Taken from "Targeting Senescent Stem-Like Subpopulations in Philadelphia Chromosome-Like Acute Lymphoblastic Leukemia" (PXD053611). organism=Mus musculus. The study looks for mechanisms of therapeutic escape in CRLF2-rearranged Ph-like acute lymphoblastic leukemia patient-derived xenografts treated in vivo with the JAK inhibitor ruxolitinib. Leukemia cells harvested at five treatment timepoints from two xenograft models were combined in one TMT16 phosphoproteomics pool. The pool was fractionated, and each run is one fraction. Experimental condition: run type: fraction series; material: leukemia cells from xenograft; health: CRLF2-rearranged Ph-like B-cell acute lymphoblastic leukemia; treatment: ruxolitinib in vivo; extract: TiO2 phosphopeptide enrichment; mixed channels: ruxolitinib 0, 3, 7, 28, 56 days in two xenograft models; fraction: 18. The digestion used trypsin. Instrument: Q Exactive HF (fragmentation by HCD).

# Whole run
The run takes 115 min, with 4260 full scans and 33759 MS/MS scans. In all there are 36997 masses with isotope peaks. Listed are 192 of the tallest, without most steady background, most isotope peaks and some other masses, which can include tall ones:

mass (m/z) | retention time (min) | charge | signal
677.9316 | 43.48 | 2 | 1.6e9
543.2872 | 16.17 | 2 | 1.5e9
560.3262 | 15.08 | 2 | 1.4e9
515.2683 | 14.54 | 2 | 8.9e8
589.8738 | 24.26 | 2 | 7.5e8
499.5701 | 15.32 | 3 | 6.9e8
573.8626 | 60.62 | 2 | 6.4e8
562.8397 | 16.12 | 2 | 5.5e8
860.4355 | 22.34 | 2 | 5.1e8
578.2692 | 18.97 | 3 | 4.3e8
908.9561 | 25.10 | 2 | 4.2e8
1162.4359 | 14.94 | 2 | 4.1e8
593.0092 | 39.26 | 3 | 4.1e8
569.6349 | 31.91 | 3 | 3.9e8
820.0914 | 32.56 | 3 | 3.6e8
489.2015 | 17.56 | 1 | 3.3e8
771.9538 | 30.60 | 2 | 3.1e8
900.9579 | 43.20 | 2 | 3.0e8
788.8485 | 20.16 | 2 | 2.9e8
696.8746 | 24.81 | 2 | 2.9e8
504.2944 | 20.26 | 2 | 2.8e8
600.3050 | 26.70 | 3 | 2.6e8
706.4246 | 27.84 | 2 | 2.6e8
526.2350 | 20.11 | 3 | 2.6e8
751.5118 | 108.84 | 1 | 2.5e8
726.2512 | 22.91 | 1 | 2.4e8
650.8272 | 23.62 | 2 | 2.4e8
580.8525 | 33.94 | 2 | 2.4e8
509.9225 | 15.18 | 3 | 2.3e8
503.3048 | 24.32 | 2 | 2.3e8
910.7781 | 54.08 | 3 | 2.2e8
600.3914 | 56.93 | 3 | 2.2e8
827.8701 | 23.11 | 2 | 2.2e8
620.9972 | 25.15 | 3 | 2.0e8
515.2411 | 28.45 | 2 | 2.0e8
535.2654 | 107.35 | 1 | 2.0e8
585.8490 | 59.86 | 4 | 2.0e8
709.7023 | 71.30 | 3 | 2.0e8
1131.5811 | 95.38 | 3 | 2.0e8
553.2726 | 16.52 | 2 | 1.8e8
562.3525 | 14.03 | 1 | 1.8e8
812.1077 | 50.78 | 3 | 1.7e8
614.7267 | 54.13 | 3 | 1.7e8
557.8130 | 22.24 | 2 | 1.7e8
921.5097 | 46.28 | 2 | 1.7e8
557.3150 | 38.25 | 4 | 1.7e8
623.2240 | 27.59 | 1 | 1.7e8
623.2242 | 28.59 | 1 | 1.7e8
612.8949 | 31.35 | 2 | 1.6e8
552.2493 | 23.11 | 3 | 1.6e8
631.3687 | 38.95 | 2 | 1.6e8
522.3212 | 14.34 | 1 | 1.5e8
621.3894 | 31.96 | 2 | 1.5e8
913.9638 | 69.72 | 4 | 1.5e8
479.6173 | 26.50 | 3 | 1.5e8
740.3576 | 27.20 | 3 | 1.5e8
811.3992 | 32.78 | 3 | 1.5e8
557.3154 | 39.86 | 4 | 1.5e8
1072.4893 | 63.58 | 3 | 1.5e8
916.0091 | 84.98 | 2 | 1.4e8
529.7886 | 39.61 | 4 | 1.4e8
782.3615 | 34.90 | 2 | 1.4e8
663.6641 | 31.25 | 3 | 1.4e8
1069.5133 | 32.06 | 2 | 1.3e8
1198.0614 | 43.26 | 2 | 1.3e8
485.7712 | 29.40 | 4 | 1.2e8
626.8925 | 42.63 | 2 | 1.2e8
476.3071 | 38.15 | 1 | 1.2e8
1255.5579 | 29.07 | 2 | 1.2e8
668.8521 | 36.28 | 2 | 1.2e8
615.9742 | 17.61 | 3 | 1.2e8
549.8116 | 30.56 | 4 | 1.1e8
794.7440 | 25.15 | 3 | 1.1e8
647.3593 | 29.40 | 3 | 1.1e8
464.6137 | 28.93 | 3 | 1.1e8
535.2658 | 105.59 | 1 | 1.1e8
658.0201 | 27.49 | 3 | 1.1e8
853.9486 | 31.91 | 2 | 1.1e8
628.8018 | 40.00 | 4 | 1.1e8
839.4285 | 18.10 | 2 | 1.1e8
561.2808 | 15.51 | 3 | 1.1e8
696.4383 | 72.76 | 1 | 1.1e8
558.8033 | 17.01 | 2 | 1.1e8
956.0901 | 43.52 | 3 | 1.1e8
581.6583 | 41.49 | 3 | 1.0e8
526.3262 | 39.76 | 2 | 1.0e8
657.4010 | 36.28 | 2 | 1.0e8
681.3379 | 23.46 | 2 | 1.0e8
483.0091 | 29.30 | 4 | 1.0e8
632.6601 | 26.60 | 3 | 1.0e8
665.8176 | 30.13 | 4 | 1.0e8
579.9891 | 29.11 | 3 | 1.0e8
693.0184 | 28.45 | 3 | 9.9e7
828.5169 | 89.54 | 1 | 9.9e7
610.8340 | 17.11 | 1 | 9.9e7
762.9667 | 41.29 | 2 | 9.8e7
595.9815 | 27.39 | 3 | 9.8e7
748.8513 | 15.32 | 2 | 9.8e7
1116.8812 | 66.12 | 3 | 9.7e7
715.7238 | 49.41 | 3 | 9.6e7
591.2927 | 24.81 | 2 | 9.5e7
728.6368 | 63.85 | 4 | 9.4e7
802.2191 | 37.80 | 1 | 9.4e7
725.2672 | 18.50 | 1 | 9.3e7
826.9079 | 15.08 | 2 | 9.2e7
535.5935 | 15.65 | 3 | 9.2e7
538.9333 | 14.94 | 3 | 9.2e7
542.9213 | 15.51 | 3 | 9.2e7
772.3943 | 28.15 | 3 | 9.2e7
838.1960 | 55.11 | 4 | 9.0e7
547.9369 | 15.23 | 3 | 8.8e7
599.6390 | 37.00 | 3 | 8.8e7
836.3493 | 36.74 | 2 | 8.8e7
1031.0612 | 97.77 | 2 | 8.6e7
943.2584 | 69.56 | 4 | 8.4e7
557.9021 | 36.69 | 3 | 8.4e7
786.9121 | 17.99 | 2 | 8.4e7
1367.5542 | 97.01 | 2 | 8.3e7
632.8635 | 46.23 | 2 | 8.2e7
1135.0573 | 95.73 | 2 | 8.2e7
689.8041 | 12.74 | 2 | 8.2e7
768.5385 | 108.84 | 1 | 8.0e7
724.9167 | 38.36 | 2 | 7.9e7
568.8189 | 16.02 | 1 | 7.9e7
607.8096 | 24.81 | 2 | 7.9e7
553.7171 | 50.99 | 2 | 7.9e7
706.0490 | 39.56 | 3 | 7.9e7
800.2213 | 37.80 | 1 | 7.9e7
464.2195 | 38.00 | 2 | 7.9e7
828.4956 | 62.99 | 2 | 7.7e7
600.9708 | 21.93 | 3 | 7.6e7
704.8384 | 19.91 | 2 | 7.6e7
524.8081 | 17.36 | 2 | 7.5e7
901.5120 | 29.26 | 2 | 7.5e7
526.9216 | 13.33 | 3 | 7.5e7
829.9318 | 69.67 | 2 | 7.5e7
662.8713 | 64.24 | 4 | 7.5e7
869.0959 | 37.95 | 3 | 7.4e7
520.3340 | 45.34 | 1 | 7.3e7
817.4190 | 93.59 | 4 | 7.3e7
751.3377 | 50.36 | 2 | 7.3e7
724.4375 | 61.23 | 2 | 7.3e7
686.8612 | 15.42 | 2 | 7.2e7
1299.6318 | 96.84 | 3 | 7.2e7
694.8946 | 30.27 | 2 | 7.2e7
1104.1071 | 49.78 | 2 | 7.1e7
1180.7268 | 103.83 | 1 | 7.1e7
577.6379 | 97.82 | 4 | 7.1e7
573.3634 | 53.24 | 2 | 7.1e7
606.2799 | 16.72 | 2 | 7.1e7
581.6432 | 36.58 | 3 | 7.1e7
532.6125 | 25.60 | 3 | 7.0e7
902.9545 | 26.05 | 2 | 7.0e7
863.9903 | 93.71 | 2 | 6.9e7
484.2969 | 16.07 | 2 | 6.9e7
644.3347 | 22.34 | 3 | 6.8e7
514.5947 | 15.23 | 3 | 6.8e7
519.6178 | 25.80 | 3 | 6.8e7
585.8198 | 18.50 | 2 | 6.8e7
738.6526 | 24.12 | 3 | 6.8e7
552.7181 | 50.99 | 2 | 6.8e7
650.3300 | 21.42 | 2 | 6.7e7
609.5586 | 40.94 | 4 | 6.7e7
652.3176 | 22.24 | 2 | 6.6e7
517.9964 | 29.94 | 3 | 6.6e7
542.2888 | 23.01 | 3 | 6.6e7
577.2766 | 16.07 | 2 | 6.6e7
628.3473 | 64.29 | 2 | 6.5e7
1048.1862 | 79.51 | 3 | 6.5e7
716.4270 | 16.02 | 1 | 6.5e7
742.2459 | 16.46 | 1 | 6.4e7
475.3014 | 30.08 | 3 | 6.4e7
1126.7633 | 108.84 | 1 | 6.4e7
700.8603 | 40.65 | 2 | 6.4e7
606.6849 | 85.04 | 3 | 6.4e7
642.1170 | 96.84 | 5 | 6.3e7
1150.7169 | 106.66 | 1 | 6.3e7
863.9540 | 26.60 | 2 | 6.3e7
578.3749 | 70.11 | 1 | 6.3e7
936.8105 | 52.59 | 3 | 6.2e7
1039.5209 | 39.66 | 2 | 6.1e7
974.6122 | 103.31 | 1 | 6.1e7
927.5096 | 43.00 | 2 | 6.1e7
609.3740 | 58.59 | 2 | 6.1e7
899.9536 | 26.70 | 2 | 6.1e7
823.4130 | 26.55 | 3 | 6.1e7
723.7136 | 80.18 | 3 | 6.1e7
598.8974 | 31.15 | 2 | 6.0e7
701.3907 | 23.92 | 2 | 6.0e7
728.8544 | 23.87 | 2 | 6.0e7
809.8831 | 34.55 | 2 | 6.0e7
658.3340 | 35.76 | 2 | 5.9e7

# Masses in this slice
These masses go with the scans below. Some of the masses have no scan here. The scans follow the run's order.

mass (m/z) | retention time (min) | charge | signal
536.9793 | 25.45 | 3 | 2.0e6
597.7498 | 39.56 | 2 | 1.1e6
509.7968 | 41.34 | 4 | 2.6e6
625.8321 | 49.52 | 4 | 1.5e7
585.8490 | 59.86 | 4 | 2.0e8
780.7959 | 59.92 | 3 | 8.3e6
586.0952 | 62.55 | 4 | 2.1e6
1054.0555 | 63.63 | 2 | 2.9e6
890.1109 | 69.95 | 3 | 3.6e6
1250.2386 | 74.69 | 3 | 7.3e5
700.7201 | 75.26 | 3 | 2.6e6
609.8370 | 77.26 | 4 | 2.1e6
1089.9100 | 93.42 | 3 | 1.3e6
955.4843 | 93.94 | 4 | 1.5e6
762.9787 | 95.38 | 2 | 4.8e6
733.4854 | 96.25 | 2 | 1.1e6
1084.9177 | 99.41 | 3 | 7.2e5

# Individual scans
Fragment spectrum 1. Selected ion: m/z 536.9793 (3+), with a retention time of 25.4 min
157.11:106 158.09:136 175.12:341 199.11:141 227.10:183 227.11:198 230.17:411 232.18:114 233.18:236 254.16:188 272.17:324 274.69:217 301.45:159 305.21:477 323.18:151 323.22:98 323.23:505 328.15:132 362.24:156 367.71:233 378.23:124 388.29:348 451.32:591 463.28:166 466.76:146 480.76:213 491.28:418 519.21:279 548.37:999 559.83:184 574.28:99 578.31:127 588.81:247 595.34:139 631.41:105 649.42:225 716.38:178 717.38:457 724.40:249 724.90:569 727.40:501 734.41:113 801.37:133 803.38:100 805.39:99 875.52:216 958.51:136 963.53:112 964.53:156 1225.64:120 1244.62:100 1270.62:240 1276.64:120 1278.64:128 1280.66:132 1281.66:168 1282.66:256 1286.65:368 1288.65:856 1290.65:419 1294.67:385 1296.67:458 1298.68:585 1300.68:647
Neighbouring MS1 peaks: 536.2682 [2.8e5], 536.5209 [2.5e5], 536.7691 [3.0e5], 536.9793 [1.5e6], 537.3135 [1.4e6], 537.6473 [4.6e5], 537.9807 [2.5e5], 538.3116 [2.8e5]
Explained peaks: {"y1": 451.32, "y2": 548.37, "y2++": 274.69, "y3": 649.42, "y5": 875.52, "b3": 578.31, "b4": 734.41, "b4++": 367.71, "b6++": 480.76, "y3-H2O": 631.41, "b4-NH3": 717.38, "internal PET": 328.15, "intact tag": 305.21}
First choice: [TMTpro]-SEGRPETPK[TMTpro] [98%]

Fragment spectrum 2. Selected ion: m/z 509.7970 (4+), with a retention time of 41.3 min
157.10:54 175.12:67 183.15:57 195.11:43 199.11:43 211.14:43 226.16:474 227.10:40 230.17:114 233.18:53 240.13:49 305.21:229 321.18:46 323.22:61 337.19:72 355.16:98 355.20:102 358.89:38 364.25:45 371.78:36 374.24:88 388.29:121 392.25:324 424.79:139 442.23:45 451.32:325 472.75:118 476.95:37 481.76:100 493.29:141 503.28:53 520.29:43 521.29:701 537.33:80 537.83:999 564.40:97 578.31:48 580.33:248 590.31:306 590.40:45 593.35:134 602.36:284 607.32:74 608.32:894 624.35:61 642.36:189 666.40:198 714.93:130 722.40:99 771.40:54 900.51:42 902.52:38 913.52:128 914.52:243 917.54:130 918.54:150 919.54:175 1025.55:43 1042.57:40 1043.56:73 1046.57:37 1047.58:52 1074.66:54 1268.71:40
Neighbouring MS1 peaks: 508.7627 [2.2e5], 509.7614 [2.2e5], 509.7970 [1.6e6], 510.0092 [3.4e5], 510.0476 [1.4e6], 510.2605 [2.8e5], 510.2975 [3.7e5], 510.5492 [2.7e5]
Explained peaks: {"y1": 451.32, "y4++": 424.79, "y6": 1074.66, "y6++": 537.83, "y6+++": 358.89, "y7++": 602.36, "b6++": 481.76, "y2-NH3": 590.40, "y7-H2O++": 593.35, "b6-H2O++": 472.75, "internal PEQ": 355.16, "internal PEQLR": 624.35, "intact tag": 305.21}
First choice: SESPK[TMTpro]EPEQLRK[TMTpro] [60%]; anything else [40%]

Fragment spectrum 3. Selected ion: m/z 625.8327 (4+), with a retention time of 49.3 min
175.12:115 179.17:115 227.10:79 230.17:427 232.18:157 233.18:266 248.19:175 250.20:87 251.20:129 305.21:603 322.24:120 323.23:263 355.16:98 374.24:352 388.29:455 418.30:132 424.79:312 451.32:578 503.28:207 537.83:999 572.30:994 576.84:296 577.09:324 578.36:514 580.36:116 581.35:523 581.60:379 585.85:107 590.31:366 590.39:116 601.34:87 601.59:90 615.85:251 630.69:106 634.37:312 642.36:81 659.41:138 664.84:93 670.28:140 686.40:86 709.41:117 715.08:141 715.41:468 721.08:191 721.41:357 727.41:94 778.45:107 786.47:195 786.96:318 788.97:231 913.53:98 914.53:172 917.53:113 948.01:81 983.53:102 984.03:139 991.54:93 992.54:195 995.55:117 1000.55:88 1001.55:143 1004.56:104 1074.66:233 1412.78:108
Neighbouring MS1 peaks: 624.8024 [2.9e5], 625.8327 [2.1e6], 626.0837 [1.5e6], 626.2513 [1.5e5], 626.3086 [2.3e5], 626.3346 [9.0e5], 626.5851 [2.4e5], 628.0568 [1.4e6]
Explained peaks: {"y1": 451.32, "y4++": 424.79, "y6": 1074.66, "y6++": 537.83, "y9+++": 578.36, "y2-NH3": 590.39, "b2-H3PO4": 503.28, "b3-H3PO4": 670.28, "b6-H3PO4++": 664.84, "p-H3PO4++++": 601.34, "internal PEQ": 355.16, "internal PK[TMTpro]E": 659.41, "intact tag": 305.21, "p-H3PO4++++ 13C": 601.59}
First choice: [TMTpro]-S[Phospho]ES[Phospho]PK[TMTpro]EPEQLRK[TMTpro] [90%]

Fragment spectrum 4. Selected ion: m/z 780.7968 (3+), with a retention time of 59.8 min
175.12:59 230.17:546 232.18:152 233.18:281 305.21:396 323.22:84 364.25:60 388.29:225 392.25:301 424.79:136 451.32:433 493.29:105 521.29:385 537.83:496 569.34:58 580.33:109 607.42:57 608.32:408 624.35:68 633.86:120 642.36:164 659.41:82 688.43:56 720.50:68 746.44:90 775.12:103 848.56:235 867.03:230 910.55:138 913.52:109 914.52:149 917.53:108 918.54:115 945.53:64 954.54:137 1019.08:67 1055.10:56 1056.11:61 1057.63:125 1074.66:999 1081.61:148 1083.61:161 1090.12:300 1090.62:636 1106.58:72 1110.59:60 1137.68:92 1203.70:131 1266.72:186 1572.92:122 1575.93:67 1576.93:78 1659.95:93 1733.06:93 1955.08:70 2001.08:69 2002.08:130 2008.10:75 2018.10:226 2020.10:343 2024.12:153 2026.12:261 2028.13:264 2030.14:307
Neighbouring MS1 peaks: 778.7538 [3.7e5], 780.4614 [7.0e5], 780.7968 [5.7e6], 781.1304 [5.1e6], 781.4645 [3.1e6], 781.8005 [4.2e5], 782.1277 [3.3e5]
Against scan 3, the neutral mass is about 159.93 Da lighter. Shared peaks include that scan's y1, y4++, y6 and y6++.
Explained peaks: {"y1": 451.32, "y2": 607.42, "y3": 720.50, "y4": 848.56, "y4++": 424.79, "y6": 1074.66, "y6++": 537.83, "y7": 1203.70, "y9": 1733.06, "y9++": 867.03, "y10++": 910.55, "b1": 392.25, "b2": 521.29, "b3": 608.32, "b5": 1137.68, "b5++": 569.34, "b6": 1266.72, "b6++": 633.86, "b11++": 945.53, "y6-NH3": 1057.63, "a1": 364.25, "a2": 493.29, "a3": 580.33, "p-NH3+++": 775.12, "internal PEQLR": 624.35, "internal PK[TMTpro]E": 659.41, "internal ESPK[TMTpro]": 746.44, "intact tag": 305.21}
First choice: [TMTpro]-SESPK[TMTpro]EPEQLRK[TMTpro] [99%]

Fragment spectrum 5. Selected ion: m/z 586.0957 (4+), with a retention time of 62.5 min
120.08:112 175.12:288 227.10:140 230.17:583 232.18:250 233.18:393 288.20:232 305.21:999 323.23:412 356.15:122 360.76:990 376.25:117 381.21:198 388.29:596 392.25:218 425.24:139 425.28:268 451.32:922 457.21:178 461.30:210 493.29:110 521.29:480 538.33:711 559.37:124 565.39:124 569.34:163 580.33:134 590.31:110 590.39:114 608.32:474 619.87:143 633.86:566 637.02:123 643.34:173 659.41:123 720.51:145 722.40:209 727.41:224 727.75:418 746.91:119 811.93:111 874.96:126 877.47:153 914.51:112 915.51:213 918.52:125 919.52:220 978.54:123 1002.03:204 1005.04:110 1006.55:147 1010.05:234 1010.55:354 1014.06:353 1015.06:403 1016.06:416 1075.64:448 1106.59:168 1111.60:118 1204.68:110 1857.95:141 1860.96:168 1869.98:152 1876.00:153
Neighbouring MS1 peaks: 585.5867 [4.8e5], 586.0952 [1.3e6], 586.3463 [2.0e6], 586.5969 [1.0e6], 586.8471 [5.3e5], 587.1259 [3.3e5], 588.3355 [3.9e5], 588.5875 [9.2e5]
Compared with scan 4, this peptide measures about 0.99 Da heavier. The peaks in common include that scan's b1, b2, b3, b5++, b6++, y1 and y3. Shifted by that mass, divided by the ion's charge: that scan's y4++ to 425.28, y6 to 1075.64, y6++ to 538.33, y7 to 1204.68.
Explained peaks: {"y1": 451.32, "y3": 720.51, "y3++": 360.76, "y4++": 425.28, "y6": 1075.64, "y6++": 538.33, "y7": 1204.68, "b1": 392.25, "b2": 521.29, "b3": 608.32, "b5++": 569.34, "b6++": 633.86, "b8++": 746.91, "y2-NH3": 590.39, "b3-H2O": 590.31, "a2": 493.29, "a3": 580.33, "internal EPE": 356.15, "internal PK[TMTpro]E": 659.41, "intact tag": 305.21}
First choice: [TMTpro]-SESPK[TMTpro]EPEQ[Deamidated]LRK[TMTpro] [99%]

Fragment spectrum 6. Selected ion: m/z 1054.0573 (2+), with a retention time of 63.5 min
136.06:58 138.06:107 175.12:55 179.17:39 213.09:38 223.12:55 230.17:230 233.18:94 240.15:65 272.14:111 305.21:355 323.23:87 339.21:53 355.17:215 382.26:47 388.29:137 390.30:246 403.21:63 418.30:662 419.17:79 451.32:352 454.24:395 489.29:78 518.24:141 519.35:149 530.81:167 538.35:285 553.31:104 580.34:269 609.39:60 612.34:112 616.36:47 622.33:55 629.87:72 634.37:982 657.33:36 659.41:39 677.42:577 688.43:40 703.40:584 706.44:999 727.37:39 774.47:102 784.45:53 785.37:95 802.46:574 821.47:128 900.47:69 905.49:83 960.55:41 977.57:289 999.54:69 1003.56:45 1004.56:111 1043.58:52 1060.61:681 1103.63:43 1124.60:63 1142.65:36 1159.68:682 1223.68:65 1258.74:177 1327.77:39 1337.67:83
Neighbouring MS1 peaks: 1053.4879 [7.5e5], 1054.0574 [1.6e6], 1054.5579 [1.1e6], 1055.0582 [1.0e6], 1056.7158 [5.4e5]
Explained peaks: {"y1": 451.32, "y2": 538.35, "y3": 609.39, "y4": 706.44, "y5": 821.47, "y6": 977.57, "y6++": 489.29, "y7": 1124.60, "y8": 1223.68, "y8++": 612.34, "b1": 418.30, "b2": 519.35, "b3": 634.37, "b4": 785.37, "y4-H2O": 688.43, "y6-NH3": 960.55, "y7-CH4SO": 1060.61, "y8-CH4SO": 1159.68, "y8-CH4SO++": 580.34, "y9-CH4SO": 1258.74, "b3-H2O": 616.36, "b9-CH4SO": 1337.67, "a1": 390.30, "internal VM[Oxidation]R": 403.21, "internal M[Oxidation]RD": 419.17, "internal VM[Oxidation]RD": 518.24, "intact tag": 305.21}
First choice: [TMTpro]-LTDC[Trioxidation]VVM[Oxidation]RDPASK[TMTpro] [90%]

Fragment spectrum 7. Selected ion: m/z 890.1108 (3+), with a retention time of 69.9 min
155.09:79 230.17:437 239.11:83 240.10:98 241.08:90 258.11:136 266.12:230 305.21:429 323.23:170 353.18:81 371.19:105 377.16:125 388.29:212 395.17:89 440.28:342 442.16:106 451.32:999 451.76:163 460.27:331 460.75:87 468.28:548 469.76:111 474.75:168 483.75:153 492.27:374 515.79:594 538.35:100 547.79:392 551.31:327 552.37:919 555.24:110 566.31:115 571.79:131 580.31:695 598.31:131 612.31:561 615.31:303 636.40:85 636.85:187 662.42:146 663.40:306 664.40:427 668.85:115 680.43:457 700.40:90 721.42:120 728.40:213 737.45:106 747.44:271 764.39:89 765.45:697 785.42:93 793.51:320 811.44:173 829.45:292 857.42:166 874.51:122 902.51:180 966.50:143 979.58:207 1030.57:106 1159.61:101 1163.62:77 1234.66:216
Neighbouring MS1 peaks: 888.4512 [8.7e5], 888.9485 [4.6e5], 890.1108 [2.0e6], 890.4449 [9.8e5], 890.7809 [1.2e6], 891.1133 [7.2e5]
Explained peaks: {"y1": 451.32, "y2": 552.37, "y3": 680.43, "y4": 793.51, "y6": 979.58, "b1": 468.28, "b2": 615.31, "b3": 728.40, "b4": 829.45, "b5": 966.50, "b5++": 483.75, "b6++": 547.79, "b7++": 612.31, "b8++": 668.85, "y3-H2O": 662.42, "y3-NH3": 663.40, "y8-H3PO4": 1163.62, "y9-H3PO4": 1234.66, "b2-CH4SO": 551.31, "b3-CH4SO": 664.40, "b4-CH4SO": 765.45, "b4-H2O": 811.44, "b5-CH4SO": 902.51, "b5-H2O++": 474.75, "b6-CH4SO": 1030.57, "b7-CH4SO": 1159.61, "a1": 440.28, "a3": 700.40, "internal TH": 239.11, "internal QE-H2O": 240.10, "internal QE": 258.11, "internal HQ": 266.12, "internal QEL-H2O": 353.18, "internal QEL": 371.19, "internal HQE-H2O": 377.16, "internal HQE": 395.17, "intact tag": 305.21}
First choice: [TMTpro]-YM[Oxidation]LTHQELAS[Phospho]DGEIQTK[TMTpro] [99%]

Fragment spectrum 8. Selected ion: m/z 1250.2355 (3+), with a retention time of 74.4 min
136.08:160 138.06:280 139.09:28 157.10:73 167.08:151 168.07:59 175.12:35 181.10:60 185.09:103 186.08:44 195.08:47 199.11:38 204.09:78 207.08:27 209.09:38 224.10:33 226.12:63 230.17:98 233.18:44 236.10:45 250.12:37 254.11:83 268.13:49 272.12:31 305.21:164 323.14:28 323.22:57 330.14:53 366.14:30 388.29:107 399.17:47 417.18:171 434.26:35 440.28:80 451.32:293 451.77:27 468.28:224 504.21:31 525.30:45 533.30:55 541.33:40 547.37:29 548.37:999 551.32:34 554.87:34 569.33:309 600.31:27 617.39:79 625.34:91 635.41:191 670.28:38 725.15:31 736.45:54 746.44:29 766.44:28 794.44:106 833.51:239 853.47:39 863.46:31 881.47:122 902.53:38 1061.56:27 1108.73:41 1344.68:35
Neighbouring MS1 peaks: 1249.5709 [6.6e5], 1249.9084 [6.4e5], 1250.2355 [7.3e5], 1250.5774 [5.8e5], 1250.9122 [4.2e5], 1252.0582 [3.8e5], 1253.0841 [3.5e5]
Explained peaks: {"y1": 451.32, "y2": 548.37, "y3": 635.41, "y4": 736.45, "y5": 833.51, "b1": 468.28, "b2": 569.33, "b4": 794.44, "b5": 881.47, "y3-H2O": 617.39, "y6-H3PO4": 902.53, "y6-H3PO4++": 451.77, "y7-H3PO4++": 533.30, "y9-H3PO4++": 625.34, "b2-H2O": 551.32, "b5-H2O": 863.46, "b7-H2O": 1061.56, "a1": 440.28, "a2": 541.33, "a4": 766.44, "a5": 853.47, "internal SP-CO": 157.10, "internal SP-H2O": 167.08, "internal TP-H2O": 181.10, "internal SP": 185.09, "internal TP": 199.11, "internal PQ": 226.12, "internal PSS-H2O": 254.11, "internal PSS": 272.12, "imm. Y": 136.08, "intact tag": 305.21}
First choice: [TMTpro]-YTPQSPTYT[Phospho]PSSPSYSPSSPSYS[Phospho]PTSPK[TMTpro] isolated at M+2 [75%]; [TMTpro]-YTPQSPTYTPS[Phospho]SPSYSPSSPSYS[Phospho]PTSPK[TMTpro] isolated at M+2 [10%]; anything else [15%]
These differ only in where the modification sits.

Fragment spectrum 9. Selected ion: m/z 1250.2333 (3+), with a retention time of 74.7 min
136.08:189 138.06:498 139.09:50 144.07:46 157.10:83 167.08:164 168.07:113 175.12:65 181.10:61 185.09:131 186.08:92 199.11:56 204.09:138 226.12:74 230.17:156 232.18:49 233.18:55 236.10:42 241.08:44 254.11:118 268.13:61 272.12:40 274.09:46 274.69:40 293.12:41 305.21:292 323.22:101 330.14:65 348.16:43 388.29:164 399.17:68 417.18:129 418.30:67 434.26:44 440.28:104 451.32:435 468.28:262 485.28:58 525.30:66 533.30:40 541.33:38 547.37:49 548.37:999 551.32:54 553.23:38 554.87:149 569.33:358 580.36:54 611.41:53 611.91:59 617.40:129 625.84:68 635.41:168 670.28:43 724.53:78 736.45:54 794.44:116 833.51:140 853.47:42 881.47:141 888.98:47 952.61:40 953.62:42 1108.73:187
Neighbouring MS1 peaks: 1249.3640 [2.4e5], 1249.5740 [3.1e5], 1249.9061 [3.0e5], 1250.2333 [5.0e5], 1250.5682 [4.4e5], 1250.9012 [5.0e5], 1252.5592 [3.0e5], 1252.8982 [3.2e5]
Explained peaks: {"y1": 451.32, "y2": 548.37, "y2++": 274.69, "y3": 635.41, "y4": 736.45, "y5": 833.51, "b1": 468.28, "b2": 569.33, "b4": 794.44, "b5": 881.47, "y3-H2O": 617.40, "y7-H3PO4++": 533.30, "b2-H2O": 551.32, "a1": 440.28, "a2": 541.33, "a5": 853.47, "internal SP-CO": 157.10, "internal SP-H2O": 167.08, "internal TP-H2O": 181.10, "internal SP": 185.09, "internal TP": 199.11, "internal PQ": 226.12, "internal SPS-H2O": 254.11, "internal SPS": 272.12, "internal PSY-H2O": 330.14, "internal PSY": 348.16, "imm. Y": 136.08, "intact tag": 305.21}
First choice: [TMTpro]-YTPQSPTYTPSS[Phospho]PSYSPSSPSYS[Phospho]PTSPK[TMTpro] isolated at M+2 [30%]; [TMTpro]-YTPQSPTYT[Phospho]PSS[Phospho]PSYSPSSPSYSPTSPK[TMTpro] isolated at M+2 [10%]; [TMTpro]-YTPQSPTYTPSS[Phospho]PSYS[Phospho]PSSPSYSPTSPK[TMTpro] isolated at M+2 [10%]; [TMTpro]-YTPQSPTYTPS[Phospho]SPSYSPSSPSYS[Phospho]PTSPK[TMTpro] isolated at M+2 [10%]; anything else [40%]
These differ only in where the modification sits.

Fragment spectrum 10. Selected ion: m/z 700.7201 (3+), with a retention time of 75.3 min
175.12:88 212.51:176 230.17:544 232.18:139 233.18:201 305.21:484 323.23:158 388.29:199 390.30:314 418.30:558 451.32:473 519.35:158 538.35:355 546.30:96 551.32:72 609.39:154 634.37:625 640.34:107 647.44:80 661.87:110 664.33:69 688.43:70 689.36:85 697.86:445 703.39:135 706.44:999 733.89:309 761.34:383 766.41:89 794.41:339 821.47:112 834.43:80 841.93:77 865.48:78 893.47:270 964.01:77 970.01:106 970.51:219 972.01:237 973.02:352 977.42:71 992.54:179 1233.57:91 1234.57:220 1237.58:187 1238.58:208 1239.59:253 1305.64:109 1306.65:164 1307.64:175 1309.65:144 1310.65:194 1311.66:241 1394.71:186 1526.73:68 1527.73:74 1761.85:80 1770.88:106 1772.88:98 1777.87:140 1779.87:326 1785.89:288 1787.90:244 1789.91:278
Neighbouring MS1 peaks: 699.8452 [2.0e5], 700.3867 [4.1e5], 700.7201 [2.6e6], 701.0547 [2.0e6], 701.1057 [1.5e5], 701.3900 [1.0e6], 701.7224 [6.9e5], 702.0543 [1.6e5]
Against scan 6, this peptide measures about 6.96 Da lighter. Recurring here: scan 6's b1, b2, b3, y1, y2, y3, y4 and y5.
Explained peaks: {"y1": 451.32, "y2": 538.35, "y3": 609.39, "y4": 706.44, "y5": 821.47, "y10++": 733.89, "y12++": 841.93, "b1": 418.30, "b2": 519.35, "b3": 634.37, "b4": 794.41, "b5": 893.47, "b6": 992.54, "b8++": 640.34, "b9": 1394.71, "b9++": 697.86, "y4-H2O": 688.43, "a1": 390.30, "a4": 766.41, "a5": 865.48, "intact tag": 305.21}
First choice: [TMTpro]-LTDC[Carbamidomethyl]VVMRDPASK[TMTpro] [99%]

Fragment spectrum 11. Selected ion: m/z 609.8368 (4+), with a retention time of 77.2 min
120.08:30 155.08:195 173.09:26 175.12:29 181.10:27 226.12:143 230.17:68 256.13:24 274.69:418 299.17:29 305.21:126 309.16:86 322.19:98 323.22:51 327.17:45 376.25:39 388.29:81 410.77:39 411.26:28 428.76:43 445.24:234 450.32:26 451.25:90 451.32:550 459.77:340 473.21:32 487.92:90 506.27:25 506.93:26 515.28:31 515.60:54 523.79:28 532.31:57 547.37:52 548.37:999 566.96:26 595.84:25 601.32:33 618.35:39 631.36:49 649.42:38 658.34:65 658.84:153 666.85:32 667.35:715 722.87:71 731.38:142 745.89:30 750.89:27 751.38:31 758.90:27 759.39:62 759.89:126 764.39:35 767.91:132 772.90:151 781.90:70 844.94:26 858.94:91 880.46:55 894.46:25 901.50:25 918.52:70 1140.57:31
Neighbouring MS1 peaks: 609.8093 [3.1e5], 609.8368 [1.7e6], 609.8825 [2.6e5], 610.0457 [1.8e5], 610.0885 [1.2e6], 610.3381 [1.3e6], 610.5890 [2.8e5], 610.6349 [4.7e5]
Explained peaks: {"y1": 451.32, "y2": 548.37, "y2++": 274.69, "y3": 649.42, "b4": 918.52, "b4++": 459.77, "b5++": 523.79, "b8++": 667.35, "b8+++": 445.24, "b9++": 731.38, "b9+++": 487.92, "b10++": 781.90, "b12++": 858.94, "b13++": 894.46, "y6-H2O++": 428.76, "b4-NH3": 901.50, "b4-NH3++": 451.25, "b5-NH3++": 515.28, "b7-NH3++": 601.32, "b8-H2O++": 658.34, "b8-NH3++": 658.84, "b9-NH3++": 722.87, "b10-H2O++": 772.90, "internal PG": 155.08, "internal TA": 173.09, "internal PGA": 226.12, "internal TPG": 256.13, "internal QTP-H2O": 309.16, "internal QTP": 327.17, "intact tag": 305.21}
First choice: [TMTpro]-RRWDQTADQTPGATPK[TMTpro] [99%]

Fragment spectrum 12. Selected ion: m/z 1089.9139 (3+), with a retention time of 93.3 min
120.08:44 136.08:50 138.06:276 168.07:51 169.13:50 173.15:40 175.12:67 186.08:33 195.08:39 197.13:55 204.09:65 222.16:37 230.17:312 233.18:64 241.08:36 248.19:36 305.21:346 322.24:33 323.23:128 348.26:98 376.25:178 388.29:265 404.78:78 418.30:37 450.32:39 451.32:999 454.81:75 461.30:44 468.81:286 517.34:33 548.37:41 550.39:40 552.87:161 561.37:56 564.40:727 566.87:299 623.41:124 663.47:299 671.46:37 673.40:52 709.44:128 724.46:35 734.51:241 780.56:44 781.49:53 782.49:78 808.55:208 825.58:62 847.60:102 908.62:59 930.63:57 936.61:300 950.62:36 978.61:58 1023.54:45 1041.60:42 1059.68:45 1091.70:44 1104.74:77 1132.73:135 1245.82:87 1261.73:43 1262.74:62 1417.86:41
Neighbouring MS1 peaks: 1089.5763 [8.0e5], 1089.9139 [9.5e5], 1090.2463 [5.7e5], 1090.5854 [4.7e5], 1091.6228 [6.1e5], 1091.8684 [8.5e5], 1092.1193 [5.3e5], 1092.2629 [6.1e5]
Explained peaks: {"y1": 451.32, "y2": 564.40, "y3": 663.47, "y4": 734.51, "y5": 847.60, "b1": 376.25, "b2": 808.55, "b2++": 404.78, "b3": 936.61, "b3++": 468.81, "b4++": 517.34, "b5": 1132.73, "b5++": 566.87, "b6": 1245.82, "b6++": 623.41, "b8": 1417.86, "b8++": 709.44, "y6-CH4SO": 930.63, "y7-CH4SO": 1059.68, "b14-H3PO4++": 1023.54, "a1": 348.26, "a2": 780.56, "a3": 908.62, "a5": 1104.74, "internal PV-CO": 169.13, "internal PV": 197.13, "internal K[TMTpro]Q": 561.37, "intact tag": 305.21}
First choice: [TMTpro]-AK[TMTpro]QPVIGDQNSDS[Phospho]DEM[Oxidation]LAVLK[TMTpro] isolated at M+1 [50%]; [TMTpro]-AK[TMTpro]QPVIGDQNS[Phospho]DSDEM[Oxidation]LAVLK[TMTpro] isolated at M+1 [45%]
These differ only in where the modification sits.

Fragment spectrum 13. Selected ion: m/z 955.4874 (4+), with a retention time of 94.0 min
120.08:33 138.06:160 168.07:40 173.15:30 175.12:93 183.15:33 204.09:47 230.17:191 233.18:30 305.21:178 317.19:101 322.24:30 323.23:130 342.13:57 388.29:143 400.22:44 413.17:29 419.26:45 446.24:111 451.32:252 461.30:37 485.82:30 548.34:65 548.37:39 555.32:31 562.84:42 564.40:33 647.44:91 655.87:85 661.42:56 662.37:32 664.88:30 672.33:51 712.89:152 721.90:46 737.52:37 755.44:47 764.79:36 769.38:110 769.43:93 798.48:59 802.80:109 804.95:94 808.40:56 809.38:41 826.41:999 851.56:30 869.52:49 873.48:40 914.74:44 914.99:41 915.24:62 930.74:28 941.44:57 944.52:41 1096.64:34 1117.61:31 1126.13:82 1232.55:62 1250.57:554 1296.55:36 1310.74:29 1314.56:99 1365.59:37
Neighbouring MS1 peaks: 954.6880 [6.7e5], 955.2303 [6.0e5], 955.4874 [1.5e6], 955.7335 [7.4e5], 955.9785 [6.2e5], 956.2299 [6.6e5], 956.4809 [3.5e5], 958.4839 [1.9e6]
Explained peaks: {"y1": 175.12, "y3": 317.19, "y4": 446.24, "y6": 672.33, "y7": 769.38, "y8": 826.41, "y9": 941.44, "y12": 1314.56, "b1": 419.26, "b2": 851.56, "y8-H2O": 808.40, "y8-NH3": 809.38, "y12-CH4SO": 1250.57, "y12-H2O": 1296.55, "y13-CH4SO": 1365.59, "b5-H3PO4++": 562.84, "b7-H3PO4": 1310.74, "b7-H3PO4++": 655.87, "b8-H3PO4++": 712.89, "b9-H3PO4++": 769.43, "b10-H3PO4++": 804.95, "b11-H3PO4++": 873.48, "p-H3PO4++++": 930.74, "internal K[TMTpro]D": 548.34, "internal LK[TMTpro]D": 661.42, "internal HLK[TMTpro]D": 798.48, "imm. F": 120.08, "intact tag": 305.21}
First choice: [TMTpro]-NK[TMTpro]FGS[Phospho]ADNIAHLK[TMTpro]DPM[Oxidation]EDGPPEEAAR isolated at M+1 [90%]; [TMTpro]-NK[TMTpro]FGS[Phospho]ADNIAHLK[TMTpro]DP[Oxidation]MEDGPPEEAAR isolated at M+1 [5%]
These differ only in where the modification sits.

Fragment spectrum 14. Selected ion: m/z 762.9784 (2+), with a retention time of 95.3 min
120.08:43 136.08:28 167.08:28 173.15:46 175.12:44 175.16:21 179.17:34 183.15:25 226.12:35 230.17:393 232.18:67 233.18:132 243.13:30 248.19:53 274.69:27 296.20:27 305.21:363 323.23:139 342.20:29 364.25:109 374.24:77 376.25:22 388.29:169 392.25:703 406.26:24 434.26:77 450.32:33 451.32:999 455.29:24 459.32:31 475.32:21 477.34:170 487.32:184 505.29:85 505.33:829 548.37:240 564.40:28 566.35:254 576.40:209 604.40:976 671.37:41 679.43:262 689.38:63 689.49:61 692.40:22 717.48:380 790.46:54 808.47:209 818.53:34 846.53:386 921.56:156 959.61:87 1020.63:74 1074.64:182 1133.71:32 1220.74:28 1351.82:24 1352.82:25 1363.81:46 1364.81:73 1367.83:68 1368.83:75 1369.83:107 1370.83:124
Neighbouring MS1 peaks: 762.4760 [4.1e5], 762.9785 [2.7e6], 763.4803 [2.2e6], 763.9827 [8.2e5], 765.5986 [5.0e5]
Explained peaks: {"y1": 451.32, "y2": 566.35, "y3": 679.43, "y4": 808.47, "y5": 921.56, "y6": 1020.63, "y7": 1133.71, "b1": 392.25, "b2": 505.33, "b3": 604.40, "b4": 717.48, "b5": 846.53, "b6": 959.61, "b7": 1074.64, "y4-H2O": 790.46, "b2-H2O": 487.32, "a1": 364.25, "a2": 477.34, "a3": 576.40, "a4": 689.49, "a5": 818.53, "internal IE": 243.13, "internal VIE": 342.20, "internal LVIE": 455.29, "intact tag": 305.21}
First choice: [TMTpro]-SLVIELDK[TMTpro] [99%]

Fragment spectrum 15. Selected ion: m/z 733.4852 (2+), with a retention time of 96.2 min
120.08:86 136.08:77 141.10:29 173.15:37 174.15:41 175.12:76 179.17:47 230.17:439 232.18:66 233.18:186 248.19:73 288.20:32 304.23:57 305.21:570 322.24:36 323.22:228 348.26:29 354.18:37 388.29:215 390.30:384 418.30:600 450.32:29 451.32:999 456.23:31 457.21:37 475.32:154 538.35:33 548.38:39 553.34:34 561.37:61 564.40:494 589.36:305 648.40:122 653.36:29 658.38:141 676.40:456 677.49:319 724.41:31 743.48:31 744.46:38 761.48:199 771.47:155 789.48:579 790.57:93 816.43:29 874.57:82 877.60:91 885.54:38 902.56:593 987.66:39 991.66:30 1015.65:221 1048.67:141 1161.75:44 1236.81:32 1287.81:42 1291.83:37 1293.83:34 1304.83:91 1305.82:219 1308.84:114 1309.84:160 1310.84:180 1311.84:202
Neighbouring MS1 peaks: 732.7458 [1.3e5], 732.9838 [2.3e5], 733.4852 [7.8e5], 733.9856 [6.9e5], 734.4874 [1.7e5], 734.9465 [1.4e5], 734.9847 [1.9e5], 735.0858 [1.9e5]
Explained peaks: {"y1": 451.32, "y2": 564.40, "y3": 677.49, "y4": 790.57, "y5": 877.60, "y6": 991.66, "y7": 1048.67, "b1": 418.30, "b2": 475.32, "b3": 589.36, "b4": 676.40, "b5": 789.48, "b6": 902.56, "b7": 1015.65, "b4-H2O": 658.38, "b5-H2O": 771.47, "b6-NH3": 885.54, "a1": 390.30, "a3": 561.37, "a4": 648.40, "a5": 761.48, "a6": 874.57, "a7": 987.66, "intact tag": 305.21}
First choice: [TMTpro]-LGNSLLLK[TMTpro] [99%]

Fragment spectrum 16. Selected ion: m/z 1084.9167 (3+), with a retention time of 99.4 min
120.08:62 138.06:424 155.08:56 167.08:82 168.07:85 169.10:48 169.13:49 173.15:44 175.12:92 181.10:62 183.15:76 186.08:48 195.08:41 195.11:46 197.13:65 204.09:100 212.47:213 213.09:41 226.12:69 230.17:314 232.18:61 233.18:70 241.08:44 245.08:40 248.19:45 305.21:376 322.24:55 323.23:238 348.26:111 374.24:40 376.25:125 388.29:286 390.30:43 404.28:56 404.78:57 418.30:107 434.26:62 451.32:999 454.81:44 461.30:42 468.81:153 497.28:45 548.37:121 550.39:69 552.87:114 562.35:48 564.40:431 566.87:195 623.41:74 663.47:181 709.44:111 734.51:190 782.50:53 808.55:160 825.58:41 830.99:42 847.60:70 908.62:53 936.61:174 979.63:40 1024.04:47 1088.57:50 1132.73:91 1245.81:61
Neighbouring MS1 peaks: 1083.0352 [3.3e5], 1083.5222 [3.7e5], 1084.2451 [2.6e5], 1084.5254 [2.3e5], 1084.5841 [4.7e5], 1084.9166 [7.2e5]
Explained peaks: {"y1": 451.32, "y2": 564.40, "y3": 663.47, "y4": 734.51, "y5": 847.60, "b1": 376.25, "b2": 808.55, "b2++": 404.78, "b3": 936.61, "b3++": 468.81, "b5": 1132.73, "b5++": 566.87, "b6": 1245.81, "b6++": 623.41, "b8++": 709.44, "a1": 348.26, "a3": 908.62, "internal PV-CO": 169.13, "internal PV": 197.13, "internal QP": 226.12, "internal DE": 245.08, "intact tag": 305.21}
First choice: [TMTpro]-AK[TMTpro]QPVIGDQNSDS[Phospho]DEMLAVLK[TMTpro] isolated at M+2 [50%]; [TMTpro]-AK[TMTpro]QPVIGDQNS[Phospho]DSDEMLAVLK[TMTpro] isolated at M+2 [40%]; [TMTpro]-AK[TMTpro]QPVIGDQN[Deamidated]S[Phospho]DSDEMLAVLK[TMTpro] isolated at M+1 [5%]

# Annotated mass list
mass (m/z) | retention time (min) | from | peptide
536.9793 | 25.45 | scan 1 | [TMTpro]-SEGRPETPK[TMTpro]
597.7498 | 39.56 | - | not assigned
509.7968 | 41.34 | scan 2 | SESPK[TMTpro]EPEQLRK[TMTpro] (uncertain)
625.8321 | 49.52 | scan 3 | [TMTpro]-S[Phospho]ES[Phospho]PK[TMTpro]EPEQLRK[TMTpro]
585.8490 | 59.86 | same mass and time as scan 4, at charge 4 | [TMTpro]-SESPK[TMTpro]EPEQLRK[TMTpro]
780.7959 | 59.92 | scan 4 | [TMTpro]-SESPK[TMTpro]EPEQLRK[TMTpro]
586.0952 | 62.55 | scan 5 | [TMTpro]-SESPK[TMTpro]EPEQ[Deamidated]LRK[TMTpro]
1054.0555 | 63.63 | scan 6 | [TMTpro]-LTDC[Trioxidation]VVM[Oxidation]RDPASK[TMTpro]
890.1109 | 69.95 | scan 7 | [TMTpro]-YM[Oxidation]LTHQELAS[Phospho]DGEIQTK[TMTpro]
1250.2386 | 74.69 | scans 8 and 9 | [TMTpro]-YTPQSPTYT[Phospho]PSSPSYSPSSPSYS[Phospho]PTSPK[TMTpro] isolated at M+2 (site uncertain)
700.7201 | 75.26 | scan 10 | [TMTpro]-LTDC[Carbamidomethyl]VVMRDPASK[TMTpro]
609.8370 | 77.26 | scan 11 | [TMTpro]-RRWDQTADQTPGATPK[TMTpro]
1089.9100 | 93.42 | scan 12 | [TMTpro]-AK[TMTpro]QPVIGDQNSDS[Phospho]DEM[Oxidation]LAVLK[TMTpro] isolated at M+1 (site uncertain)
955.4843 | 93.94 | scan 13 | [TMTpro]-NK[TMTpro]FGS[Phospho]ADNIAHLK[TMTpro]DPM[Oxidation]EDGPPEEAAR isolated at M+1 (site uncertain)
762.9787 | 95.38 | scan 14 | [TMTpro]-SLVIELDK[TMTpro]
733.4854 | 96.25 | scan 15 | [TMTpro]-LGNSLLLK[TMTpro]
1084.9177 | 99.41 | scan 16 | [TMTpro]-AK[TMTpro]QPVIGDQNSDS[Phospho]DEMLAVLK[TMTpro] isolated at M+2 (modification uncertain)